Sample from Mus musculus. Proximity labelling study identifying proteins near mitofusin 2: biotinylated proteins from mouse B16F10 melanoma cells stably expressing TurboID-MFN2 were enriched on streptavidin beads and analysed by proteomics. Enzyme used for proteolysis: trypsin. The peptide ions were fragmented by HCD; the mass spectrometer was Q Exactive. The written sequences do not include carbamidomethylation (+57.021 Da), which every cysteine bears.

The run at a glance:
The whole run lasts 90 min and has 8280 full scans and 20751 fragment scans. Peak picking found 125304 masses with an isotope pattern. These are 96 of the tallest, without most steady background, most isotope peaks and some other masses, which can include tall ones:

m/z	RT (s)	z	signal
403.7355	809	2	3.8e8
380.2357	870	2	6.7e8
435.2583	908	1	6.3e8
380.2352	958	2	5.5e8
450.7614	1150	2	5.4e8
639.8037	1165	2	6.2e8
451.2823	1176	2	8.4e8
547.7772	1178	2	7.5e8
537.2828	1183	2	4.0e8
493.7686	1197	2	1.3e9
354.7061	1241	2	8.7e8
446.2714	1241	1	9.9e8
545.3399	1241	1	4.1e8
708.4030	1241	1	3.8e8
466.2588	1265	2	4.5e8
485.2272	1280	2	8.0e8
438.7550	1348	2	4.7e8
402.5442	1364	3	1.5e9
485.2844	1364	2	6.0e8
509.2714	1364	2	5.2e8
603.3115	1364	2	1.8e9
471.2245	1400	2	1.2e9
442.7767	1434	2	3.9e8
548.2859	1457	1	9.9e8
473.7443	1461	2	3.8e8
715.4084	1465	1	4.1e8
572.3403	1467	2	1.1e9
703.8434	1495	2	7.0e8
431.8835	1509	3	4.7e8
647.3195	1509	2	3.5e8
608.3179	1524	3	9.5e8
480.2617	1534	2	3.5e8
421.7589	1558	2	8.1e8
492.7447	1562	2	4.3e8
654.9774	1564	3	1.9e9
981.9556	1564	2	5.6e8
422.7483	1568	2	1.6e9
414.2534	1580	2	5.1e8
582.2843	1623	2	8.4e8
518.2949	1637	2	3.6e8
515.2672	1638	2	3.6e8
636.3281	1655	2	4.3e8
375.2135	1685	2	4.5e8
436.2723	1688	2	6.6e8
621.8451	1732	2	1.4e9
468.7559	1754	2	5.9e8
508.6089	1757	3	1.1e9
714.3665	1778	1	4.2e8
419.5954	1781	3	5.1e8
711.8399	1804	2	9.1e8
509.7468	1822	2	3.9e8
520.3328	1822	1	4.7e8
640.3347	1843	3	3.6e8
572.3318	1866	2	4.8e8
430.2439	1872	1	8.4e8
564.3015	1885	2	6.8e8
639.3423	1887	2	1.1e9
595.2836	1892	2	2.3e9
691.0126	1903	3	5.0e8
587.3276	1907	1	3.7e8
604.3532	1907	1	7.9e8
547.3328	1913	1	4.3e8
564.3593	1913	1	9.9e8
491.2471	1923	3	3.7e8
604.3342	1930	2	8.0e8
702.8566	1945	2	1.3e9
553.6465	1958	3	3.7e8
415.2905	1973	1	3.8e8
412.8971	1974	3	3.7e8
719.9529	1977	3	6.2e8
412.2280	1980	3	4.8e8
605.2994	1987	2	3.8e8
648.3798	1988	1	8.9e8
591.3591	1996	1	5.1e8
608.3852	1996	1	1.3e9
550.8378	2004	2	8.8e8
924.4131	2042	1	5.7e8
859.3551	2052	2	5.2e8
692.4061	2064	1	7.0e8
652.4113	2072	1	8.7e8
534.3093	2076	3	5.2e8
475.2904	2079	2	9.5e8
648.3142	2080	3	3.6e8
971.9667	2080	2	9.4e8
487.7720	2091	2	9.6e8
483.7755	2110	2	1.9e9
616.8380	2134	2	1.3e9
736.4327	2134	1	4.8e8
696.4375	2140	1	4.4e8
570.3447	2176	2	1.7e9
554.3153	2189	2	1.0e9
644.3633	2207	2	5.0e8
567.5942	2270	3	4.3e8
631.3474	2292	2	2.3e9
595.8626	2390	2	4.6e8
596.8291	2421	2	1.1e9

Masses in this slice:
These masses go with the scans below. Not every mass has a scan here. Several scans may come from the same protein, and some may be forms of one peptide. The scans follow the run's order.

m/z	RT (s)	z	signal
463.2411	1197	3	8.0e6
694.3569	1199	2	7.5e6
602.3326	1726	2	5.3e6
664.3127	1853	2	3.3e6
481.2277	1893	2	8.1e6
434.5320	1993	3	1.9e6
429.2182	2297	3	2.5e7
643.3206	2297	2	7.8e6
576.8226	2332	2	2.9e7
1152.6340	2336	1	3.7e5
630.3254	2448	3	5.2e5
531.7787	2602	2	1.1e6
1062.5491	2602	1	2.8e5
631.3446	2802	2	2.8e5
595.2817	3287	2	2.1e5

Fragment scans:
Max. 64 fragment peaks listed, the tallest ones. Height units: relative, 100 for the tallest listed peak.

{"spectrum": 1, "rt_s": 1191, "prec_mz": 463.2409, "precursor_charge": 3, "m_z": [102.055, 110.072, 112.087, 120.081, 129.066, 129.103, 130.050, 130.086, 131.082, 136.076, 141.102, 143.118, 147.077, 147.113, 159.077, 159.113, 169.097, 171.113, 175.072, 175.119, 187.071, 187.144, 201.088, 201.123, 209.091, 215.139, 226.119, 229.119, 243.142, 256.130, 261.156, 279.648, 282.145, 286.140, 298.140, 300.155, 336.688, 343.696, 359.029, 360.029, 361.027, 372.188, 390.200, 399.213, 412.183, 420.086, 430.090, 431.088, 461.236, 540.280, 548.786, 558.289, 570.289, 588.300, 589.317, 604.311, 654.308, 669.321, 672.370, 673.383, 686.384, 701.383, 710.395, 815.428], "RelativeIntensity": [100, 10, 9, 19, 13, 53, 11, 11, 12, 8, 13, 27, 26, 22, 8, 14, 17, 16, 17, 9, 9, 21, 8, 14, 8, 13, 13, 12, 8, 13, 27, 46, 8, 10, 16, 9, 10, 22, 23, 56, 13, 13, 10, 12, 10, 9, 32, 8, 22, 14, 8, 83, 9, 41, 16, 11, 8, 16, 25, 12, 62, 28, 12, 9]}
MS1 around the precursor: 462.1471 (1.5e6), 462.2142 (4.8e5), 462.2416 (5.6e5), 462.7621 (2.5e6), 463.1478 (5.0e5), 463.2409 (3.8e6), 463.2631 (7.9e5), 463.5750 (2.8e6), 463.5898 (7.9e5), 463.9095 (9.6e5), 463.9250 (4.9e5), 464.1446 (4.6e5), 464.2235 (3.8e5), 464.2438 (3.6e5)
Call: KSSVEGLEPAENK
Confidence: 99%
Next best: none
Interpreted peaks: E immonium (102.055); y1-H2O+ (129.103); y1-NH3+ (130.086); y2++ (131.082); y1+ (147.113); y2+ (261.156); y5++ (279.648); EGL-H2O internal (282.145); b3-NH3+ (286.140); EPA internal (298.140); EGL internal (300.155); y3-H2O+ (372.188); y3+ (390.200); PAEN internal (412.183); y4+ (461.236); y5-H2O+ (540.280); y5+ (558.289); b6-H2O+ (570.289); b6+ (588.300); y6-H2O+ (669.321); b7+ (701.383)

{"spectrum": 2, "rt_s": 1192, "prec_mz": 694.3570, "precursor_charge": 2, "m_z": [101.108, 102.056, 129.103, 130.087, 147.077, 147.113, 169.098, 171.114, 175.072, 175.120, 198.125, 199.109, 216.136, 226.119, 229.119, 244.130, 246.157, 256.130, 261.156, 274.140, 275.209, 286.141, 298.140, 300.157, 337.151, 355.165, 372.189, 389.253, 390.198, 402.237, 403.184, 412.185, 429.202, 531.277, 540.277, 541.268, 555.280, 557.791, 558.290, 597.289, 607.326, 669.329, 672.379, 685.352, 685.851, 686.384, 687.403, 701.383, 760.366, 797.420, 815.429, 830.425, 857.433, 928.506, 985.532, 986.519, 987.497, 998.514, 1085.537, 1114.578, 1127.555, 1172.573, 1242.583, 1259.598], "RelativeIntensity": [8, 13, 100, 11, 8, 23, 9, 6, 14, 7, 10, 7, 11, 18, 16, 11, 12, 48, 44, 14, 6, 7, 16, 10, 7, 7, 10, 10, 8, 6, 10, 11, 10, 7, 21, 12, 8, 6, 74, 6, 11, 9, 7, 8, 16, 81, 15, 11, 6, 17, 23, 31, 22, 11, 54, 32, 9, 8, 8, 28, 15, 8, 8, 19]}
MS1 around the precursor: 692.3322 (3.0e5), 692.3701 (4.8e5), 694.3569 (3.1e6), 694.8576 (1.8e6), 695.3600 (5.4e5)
The same neutral mass as scan 1, in a different charge state and at about the same time. Recurring here: that scan's b7+, y1+, y2+, y3+ and y5+.
Call: KSSVEGLEPAENK
Confidence: 99%
Next best: none
Interpreted peaks: a1+ (101.108); E immonium (102.056); y1-H2O+ (129.103); y1-NH3+ (130.087); SS-CO internal (147.077); y1+ (147.113); PA internal (169.098); GL internal (171.114); SS internal (175.072); b2-H2O+ (198.125); b2-NH3+ (199.109); b2+ (216.136); VE internal (229.119); y2-NH3+ (244.130); SSV-H2O internal (256.130); y2+ (261.156); SSV internal (274.140); b3-NH3+ (286.141); EPA internal (298.140); EGL internal (300.157); y3-H2O+ (372.189); y3+ (390.198); b4+ (402.237); SSVE internal (403.184); PAEN internal (412.185); b5+ (531.277); y5-H2O+ (540.277); y5-NH3+ (541.268); b11-H2O++ (555.280); y5+ (558.290); y6-H2O+ (669.329); precursor-H2O++ (685.352); precursor-NH3++ (685.851); b7+ (701.383); b8+ (830.425); y8+ (857.433); b10+ (998.514); y10+ (1085.537); b11+ (1127.555); y11+ (1172.573); y12-NH3+ (1242.583); y12+ (1259.598)

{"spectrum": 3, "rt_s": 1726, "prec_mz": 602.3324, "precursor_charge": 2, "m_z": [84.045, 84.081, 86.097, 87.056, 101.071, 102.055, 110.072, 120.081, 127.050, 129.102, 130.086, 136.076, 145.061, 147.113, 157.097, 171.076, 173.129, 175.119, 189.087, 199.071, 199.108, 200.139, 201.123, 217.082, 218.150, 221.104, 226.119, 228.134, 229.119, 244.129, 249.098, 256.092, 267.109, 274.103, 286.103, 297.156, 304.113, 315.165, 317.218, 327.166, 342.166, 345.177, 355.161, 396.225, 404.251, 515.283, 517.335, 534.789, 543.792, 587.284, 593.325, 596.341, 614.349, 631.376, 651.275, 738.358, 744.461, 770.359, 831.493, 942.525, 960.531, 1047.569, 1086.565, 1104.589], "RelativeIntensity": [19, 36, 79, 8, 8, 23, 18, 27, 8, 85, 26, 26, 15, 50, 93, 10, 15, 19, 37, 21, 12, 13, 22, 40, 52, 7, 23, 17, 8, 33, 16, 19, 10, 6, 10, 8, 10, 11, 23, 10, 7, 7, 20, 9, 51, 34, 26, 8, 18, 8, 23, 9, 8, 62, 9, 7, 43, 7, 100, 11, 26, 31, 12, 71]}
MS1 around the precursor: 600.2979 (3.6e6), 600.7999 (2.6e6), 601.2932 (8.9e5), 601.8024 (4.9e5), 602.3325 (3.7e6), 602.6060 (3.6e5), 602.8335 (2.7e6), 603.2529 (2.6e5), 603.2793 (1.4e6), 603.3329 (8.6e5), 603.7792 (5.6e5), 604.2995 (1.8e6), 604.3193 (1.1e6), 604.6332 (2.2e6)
Call: VGSESLNLSVAK
Confidence: 99%
Next best: none
Interpreted peaks: E-H2O immonium (84.045); K-NH3 immonium (84.081); L/I immonium (86.097); N immonium (87.056); E immonium (102.055); GS-H2O internal (127.050); a2+ (129.102); y1-NH3+ (130.086); GS internal (145.061); y1+ (147.113); b2+ (157.097); SE-CO internal (189.087); SE-H2O internal (199.071); y2-H2O+ (200.139); y2-NH3+ (201.123); SE internal (217.082); y2+ (218.150); b3-H2O+ (226.119); LN internal (228.134); b3+ (244.129); GSE-H2O internal (256.092); GSE internal (274.103); SES-H2O internal (286.103); SLN-H2O internal (297.156); SES internal (304.113); SLN internal (315.165); y3+ (317.218); b4-H2O+ (355.161); y4+ (404.251); y10-H2O++ (515.283); y5+ (517.335); y11-H2O++ (543.792); precursor-H2O++ (593.325); y6-NH3+ (614.349); y6+ (631.376); y7+ (744.461); y8+ (831.493); y9-H2O+ (942.525); y9+ (960.531); y10+ (1047.569); y11+ (1104.589)

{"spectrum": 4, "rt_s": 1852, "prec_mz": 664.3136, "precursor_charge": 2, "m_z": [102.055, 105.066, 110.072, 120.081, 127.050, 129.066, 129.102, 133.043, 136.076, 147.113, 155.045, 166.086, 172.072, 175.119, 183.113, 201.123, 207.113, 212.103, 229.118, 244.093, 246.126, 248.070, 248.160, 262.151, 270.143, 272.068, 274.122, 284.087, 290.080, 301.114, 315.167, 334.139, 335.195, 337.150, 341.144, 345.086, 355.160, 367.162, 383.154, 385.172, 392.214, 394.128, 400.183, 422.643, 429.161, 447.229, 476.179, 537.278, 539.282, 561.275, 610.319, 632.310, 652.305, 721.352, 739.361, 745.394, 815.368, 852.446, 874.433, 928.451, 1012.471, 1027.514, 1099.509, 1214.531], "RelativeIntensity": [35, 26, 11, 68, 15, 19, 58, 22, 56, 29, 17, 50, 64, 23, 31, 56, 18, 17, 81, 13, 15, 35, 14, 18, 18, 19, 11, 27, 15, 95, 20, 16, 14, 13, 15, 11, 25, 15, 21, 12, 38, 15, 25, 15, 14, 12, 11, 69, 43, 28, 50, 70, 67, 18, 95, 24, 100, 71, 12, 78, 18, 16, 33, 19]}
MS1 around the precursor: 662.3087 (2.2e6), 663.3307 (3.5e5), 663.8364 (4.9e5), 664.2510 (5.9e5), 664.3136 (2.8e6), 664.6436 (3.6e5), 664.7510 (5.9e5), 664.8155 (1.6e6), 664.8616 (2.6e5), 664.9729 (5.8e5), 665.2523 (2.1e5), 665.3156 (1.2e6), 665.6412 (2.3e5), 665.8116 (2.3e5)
Call: LDSCIEAFGSTK
Confidence: 99%
Next best: none
Interpreted peaks: E immonium (102.055); F immonium (120.081); y1-H2O+ (129.102); C(cam) immonium (133.043); y1+ (147.113); a2+ (201.123); b2+ (229.118); y2+ (248.160); y3+ (335.195); y4+ (392.214); b4+ (476.179); y5+ (539.282); y6+ (610.319); y7-H2O+ (721.352); y7+ (739.361); y8+ (852.446); y9+ (1012.471); y10+ (1099.509); y11+ (1214.531)

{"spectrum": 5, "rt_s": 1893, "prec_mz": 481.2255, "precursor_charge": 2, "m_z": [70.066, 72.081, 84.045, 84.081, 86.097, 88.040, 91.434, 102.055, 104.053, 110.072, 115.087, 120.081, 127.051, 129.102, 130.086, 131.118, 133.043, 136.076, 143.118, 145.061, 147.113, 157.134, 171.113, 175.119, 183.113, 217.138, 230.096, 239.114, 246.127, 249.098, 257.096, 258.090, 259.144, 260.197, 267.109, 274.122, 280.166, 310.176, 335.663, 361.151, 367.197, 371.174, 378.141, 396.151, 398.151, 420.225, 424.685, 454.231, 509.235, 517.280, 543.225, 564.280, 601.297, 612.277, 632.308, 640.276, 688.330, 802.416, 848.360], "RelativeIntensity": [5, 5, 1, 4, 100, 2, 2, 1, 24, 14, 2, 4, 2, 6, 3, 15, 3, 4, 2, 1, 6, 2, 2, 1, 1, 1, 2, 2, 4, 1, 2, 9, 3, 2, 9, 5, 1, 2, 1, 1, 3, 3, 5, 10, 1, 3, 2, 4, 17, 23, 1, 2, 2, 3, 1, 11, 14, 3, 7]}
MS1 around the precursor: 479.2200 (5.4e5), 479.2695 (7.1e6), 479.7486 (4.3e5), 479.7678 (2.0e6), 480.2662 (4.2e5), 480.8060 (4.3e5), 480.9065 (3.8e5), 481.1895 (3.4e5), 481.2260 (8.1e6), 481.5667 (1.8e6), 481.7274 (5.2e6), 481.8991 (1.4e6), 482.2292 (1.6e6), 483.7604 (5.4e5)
Call: LCSFSGYK
Confidence: 99%
Next best: none
Interpreted peaks: K-NH3 immonium (84.081); L/I immonium (86.097); F immonium (120.081); SG-H2O internal (127.051); y1-H2O+ (129.102); y1-NH3+ (130.086); C(cam) immonium (133.043); Y immonium (136.076); SG internal (145.061); y1+ (147.113); a2+ (246.127); b2+ (274.122); y2+ (310.176); y6-H2O++ (335.663); b3+ (361.151); y3+ (367.197); y7++ (424.685); y4+ (454.231); y5+ (601.297); y6+ (688.330); y7+ (848.360)

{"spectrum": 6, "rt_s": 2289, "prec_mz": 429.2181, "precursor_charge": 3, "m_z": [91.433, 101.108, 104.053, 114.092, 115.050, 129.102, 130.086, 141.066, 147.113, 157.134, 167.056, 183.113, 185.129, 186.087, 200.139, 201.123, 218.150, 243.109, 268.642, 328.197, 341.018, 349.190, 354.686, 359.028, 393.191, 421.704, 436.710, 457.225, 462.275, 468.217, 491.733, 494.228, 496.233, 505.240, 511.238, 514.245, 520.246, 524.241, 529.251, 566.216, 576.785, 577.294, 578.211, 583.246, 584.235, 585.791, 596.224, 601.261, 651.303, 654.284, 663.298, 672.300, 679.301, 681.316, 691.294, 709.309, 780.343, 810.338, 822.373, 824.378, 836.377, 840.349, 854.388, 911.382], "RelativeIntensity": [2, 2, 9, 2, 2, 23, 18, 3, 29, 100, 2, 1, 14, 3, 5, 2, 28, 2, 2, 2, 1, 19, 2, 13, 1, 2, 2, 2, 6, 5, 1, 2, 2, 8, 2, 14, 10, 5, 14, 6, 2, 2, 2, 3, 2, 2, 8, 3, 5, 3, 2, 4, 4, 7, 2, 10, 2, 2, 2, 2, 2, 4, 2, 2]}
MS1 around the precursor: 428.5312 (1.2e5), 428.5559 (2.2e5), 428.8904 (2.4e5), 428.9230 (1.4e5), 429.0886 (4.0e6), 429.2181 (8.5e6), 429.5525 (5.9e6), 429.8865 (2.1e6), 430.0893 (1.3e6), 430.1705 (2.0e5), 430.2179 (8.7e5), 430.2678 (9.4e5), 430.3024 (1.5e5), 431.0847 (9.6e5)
Call: AITGASLADIMAK and an aluminium ion in place of three protons (+23.958 Da), position not fixed by the fragments
Confidence: 90%
Next best: none
Interpreted peaks: K immonium (101.108); M immonium (104.053); y1-H2O+ (129.102); y1-NH3+ (130.086); y1+ (147.113); a2+ (157.134); b2+ (185.129); y2-H2O+ (200.139); y2-NH3+ (201.123); y2+ (218.150); y3+ (349.190); y7++ (393.191); y8++ (436.710); y4+ (462.275); y10-H2O++ (491.733); y5-H2O+ (583.246); y5-NH3+ (584.235); y5+ (601.261); y6-H2O+ (654.284); y6+ (672.300); b9+ (824.378)

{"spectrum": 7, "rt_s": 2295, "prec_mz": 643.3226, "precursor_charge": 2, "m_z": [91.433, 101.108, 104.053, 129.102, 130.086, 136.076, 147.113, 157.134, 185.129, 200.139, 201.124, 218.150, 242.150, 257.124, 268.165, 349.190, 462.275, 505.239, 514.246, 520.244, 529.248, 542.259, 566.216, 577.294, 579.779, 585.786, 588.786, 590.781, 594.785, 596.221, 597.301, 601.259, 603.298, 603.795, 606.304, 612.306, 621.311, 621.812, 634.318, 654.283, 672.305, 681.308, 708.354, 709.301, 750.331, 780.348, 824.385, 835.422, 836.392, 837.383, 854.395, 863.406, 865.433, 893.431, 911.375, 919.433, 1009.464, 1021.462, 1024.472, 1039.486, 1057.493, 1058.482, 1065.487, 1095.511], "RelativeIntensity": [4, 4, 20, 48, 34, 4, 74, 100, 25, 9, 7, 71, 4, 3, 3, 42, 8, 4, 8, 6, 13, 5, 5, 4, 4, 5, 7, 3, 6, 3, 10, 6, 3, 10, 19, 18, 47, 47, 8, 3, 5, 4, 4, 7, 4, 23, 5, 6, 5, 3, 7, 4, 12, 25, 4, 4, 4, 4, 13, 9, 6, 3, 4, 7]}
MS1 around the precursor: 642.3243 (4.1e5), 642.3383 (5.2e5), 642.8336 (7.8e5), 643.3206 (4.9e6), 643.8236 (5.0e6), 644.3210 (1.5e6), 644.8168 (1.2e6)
The same neutral mass as scan 6, at another charge and at about the same time. Recurring here: scan 6's b2+, y1+, y2+, y3+, y4+ and y5+.
Call: AITGASLADIMAK plus an aluminium ion in place of three protons (+23.958 Da), site not determined
Confidence: 90%
Next best: none
Interpreted peaks: K immonium (101.108); M immonium (104.053); y1-H2O+ (129.102); y1-NH3+ (130.086); y1+ (147.113); a2+ (157.134); b2+ (185.129); y2-H2O+ (200.139); y2-NH3+ (201.124); y2+ (218.150); b3-H2O+ (268.165); y3+ (349.190); y4+ (462.275); y11-H2O++ (542.259); y5+ (601.259); precursor-H2O++ (634.318); y6-H2O+ (654.283); y8-H2O+ (854.395)

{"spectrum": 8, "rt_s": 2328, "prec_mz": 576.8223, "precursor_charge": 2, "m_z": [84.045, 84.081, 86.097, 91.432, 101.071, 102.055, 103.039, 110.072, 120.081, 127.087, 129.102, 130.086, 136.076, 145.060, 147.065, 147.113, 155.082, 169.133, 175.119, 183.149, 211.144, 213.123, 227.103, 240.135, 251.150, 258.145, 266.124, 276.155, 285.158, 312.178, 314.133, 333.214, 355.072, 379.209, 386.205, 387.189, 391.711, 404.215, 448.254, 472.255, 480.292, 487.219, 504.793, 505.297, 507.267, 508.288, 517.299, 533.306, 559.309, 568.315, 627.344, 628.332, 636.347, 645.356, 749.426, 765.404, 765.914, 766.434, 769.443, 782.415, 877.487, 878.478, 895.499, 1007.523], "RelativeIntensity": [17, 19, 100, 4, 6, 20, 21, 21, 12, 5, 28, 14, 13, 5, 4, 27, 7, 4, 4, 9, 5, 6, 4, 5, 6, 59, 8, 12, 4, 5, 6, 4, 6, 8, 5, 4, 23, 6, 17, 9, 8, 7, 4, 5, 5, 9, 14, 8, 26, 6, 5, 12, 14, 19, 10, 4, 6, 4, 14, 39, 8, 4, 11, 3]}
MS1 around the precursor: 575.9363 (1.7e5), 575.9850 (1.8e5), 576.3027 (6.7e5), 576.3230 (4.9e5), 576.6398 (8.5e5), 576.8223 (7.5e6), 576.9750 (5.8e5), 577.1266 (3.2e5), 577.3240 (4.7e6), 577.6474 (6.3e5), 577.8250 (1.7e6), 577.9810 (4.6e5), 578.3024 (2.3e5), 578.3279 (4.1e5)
Call: EKLEQHIQK
Confidence: 99%
Next best: none
Interpreted peaks: E-H2O immonium (84.045); K-NH3 immonium (84.081); L/I immonium (86.097); Q immonium (101.071); a1+ (102.055); H immonium (110.072); y1-H2O+ (129.102); y1-NH3+ (130.086); y1+ (147.113); b2-H2O+ (240.135); HI internal (251.150); b2+ (258.145); QH internal (266.124); QHI internal (379.209); y6++ (391.711); y7++ (448.254); QHIQ internal (507.267); y4-NH3+ (508.288); precursor-NH3++ (568.315); b5+ (628.332); y5-NH3+ (636.347); y6+ (782.415); y7-H2O+ (877.487); b7+ (878.478); y7+ (895.499)
Another precursor seems to contribute: GPVFAPPYEPLPESVK (3+), giving b2+ (155.082); y3+ (333.214); b5+ (472.255); y5+ (559.309); y7+ (769.443)

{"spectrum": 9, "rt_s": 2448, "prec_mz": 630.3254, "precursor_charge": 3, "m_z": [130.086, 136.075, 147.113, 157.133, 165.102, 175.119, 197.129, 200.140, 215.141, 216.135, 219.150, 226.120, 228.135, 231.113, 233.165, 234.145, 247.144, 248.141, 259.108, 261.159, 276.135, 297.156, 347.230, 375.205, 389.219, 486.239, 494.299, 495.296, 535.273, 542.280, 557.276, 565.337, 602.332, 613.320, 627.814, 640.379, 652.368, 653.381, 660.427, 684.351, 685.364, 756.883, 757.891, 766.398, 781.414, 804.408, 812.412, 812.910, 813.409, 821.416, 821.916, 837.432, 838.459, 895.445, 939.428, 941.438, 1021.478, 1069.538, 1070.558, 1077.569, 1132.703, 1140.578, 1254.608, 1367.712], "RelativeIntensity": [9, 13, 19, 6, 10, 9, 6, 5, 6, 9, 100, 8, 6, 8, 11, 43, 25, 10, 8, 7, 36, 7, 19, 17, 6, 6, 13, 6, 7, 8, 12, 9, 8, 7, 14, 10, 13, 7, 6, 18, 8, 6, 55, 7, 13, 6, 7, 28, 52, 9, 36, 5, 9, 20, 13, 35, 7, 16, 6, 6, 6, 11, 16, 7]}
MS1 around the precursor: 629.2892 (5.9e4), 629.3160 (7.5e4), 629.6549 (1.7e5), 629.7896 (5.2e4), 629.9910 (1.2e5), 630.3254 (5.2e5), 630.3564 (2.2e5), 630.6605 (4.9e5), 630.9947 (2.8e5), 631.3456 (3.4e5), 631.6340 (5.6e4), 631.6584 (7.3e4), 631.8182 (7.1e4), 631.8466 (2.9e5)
Call: VFQFLNAKCESAFLSK
Confidence: 99%
Next best: none
Interpreted peaks: y1-NH3+ (130.086); y1+ (147.113); AK internal (200.140); y2-H2O+ (216.135); a2+ (219.150); LN internal (228.135); FL-CO internal (233.165); y2+ (234.145); b2+ (247.144); FQ-CO internal (248.141); FL internal (261.159); FQ internal (276.135); y3+ (347.230); b3+ (375.205); QFL internal (389.219); y4+ (494.299); y9++ (535.273); y5+ (565.337); y11++ (627.814); y6+ (652.368); y12++ (684.351); y13++ (757.891); y7+ (781.414); y14-H2O++ (812.910); y14-NH3++ (813.409); y14++ (821.916); y15++ (895.445); y8+ (941.438); y9+ (1069.538); y10+ (1140.578); y11+ (1254.608); y12+ (1367.712)

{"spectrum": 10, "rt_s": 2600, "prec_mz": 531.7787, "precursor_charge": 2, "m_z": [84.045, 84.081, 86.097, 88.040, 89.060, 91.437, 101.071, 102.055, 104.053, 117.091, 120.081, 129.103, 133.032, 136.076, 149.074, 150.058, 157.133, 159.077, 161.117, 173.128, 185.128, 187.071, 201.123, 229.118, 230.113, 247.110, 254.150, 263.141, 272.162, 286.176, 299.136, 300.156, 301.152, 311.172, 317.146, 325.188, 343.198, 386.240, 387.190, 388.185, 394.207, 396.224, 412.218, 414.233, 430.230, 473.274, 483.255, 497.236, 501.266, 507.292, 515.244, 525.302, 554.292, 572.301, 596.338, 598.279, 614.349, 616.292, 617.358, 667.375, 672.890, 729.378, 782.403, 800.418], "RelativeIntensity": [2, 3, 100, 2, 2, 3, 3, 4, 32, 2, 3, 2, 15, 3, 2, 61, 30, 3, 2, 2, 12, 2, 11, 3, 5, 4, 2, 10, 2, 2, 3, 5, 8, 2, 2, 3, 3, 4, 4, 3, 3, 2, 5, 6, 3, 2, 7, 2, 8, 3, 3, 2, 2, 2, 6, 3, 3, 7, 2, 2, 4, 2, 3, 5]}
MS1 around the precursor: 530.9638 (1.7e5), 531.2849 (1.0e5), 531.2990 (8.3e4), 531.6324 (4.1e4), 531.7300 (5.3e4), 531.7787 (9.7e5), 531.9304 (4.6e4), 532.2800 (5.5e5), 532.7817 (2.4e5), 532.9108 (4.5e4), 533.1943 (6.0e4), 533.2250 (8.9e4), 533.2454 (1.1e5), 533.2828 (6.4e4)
Call: AITGASLADIM
Confidence: 99%
Next best: none
Interpreted peaks: L/I immonium (86.097); D immonium (88.040); M immonium (104.053); y1+ (150.058); a2+ (157.133); TG internal (159.077); SL-CO internal (173.128); b2+ (185.128); AD internal (187.071); SL internal (201.123); DI internal (229.118); TGA internal (230.113); ITG-H2O internal (254.150); y2+ (263.141); ITG internal (272.162); b3+ (286.176); LAD internal (300.156); TGAS internal (317.146); b4-H2O+ (325.188); b4+ (343.198); a5+ (386.240); SLAD internal (387.190); b5-H2O+ (396.224); b5+ (414.233); a6+ (473.274); b6-H2O+ (483.255); b6+ (501.266); b7-H2O+ (596.338); b7+ (614.349); b8-H2O+ (667.375); b9-H2O+ (782.403); b9+ (800.418)

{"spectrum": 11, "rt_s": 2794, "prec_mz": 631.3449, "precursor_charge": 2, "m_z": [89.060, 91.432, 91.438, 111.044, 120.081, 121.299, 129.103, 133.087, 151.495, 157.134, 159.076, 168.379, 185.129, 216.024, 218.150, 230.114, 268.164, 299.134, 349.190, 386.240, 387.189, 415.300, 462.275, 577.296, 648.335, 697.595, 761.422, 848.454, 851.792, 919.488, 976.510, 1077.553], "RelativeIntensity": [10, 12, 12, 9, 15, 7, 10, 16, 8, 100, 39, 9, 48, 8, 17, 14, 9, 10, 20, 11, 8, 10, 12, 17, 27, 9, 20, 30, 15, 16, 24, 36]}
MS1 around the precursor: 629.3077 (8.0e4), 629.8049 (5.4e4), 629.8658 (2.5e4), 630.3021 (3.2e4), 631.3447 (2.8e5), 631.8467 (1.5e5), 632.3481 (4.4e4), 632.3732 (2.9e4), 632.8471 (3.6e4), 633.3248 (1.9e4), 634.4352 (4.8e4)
Relative to scan 7, this peptide measures about 23.96 Da lighter. Recurring here: scan 7's b2+, y2+, y3+ and y4+. Moved by the same mass: scan 7's y5+ to 577.296.
Call: AITGASLADIMAK
Confidence: 99%
Next best: none
Interpreted peaks: y1-H2O+ (129.103); a2+ (157.134); TG internal (159.076); b2+ (185.129); y2+ (218.150); TGA internal (230.114); b3-H2O+ (268.164); y3+ (349.190); SLAD internal (387.189); y4+ (462.275); y5+ (577.296); y6+ (648.335); y7+ (761.422); y8+ (848.454); y9+ (919.488); y10+ (976.510); y11+ (1077.553)

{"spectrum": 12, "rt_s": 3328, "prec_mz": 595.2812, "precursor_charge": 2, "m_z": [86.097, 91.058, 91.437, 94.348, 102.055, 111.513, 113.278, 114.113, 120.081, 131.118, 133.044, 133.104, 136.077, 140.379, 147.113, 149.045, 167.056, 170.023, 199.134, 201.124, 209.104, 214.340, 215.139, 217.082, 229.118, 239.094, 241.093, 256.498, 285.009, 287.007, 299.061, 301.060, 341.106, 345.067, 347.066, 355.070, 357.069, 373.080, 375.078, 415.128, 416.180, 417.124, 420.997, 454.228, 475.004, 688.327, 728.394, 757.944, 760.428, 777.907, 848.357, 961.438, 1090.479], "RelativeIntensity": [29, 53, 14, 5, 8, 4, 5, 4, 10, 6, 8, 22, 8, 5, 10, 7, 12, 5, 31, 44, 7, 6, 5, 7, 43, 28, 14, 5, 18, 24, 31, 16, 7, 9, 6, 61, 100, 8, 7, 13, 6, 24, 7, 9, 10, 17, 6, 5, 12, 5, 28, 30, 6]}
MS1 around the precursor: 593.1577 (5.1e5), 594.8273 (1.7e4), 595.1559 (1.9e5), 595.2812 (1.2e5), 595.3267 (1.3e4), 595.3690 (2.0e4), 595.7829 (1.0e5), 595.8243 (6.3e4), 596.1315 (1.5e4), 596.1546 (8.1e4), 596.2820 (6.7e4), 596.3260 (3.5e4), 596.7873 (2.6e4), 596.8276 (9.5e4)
Relative to scan 5, this peptide measures about 228.11 Da heavier. Shared peaks include that scan's y1+, y4+, y6+ and y7+.
Call: VELCSFSGYK
Confidence: 99%
Next best: none
Interpreted peaks: L/I immonium (86.097); E immonium (102.055); F immonium (120.081); C(cam) immonium (133.044); Y immonium (136.077); y1+ (147.113); a2+ (201.124); b2+ (229.118); y4+ (454.228); y6+ (688.327); y7+ (848.357); y8+ (961.438); y9+ (1090.479)

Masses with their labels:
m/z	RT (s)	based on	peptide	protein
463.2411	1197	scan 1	KSSVEGLEPAENK	Srp14
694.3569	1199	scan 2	KSSVEGLEPAENK	Srp14
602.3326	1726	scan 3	VGSESLNLSVAK	Polr1e
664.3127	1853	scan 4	LDSCIEAFGSTK	Polr1e
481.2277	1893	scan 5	LCSFSGYK	Rpl24
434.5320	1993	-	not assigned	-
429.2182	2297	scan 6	AITGASLADIMAK with an aluminium ion in place of three protons (+23.958 Da) (unlocalised)	Rpl24
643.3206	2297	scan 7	AITGASLADIMAK + an aluminium ion in place of three protons (+23.958 Da) (site open)	Rpl24
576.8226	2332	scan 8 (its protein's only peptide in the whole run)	EKLEQHIQK	Spata31 (rests on one peptide)
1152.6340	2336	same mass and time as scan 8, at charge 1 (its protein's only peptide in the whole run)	EKLEQHIQK	Spata31 (rests on one peptide)
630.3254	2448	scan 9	VFQFLNAKCESAFLSK	Rpl24
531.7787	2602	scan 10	AITGASLADIM	Rpl24
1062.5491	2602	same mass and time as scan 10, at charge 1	AITGASLADIM	Rpl24
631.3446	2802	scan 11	AITGASLADIMAK	Rpl24
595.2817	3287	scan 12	VELCSFSGYK	Rpl24

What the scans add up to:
- Scans 3 and 4: 2 peptides of DNA-directed RNA polymerase I subunit RPA49 (Polr1e, Q8K202). These scans cover residues 198-209 and 222-233 of its 482 residues.
- Scans 5, 6, 7, 9, 10, 11 and 12: 5 peptides of Large ribosomal subunit protein eL24 (Rpl24, Q8BP67). These scans cover residues 3-12, 28-43 and 81-93 of its 157 residues.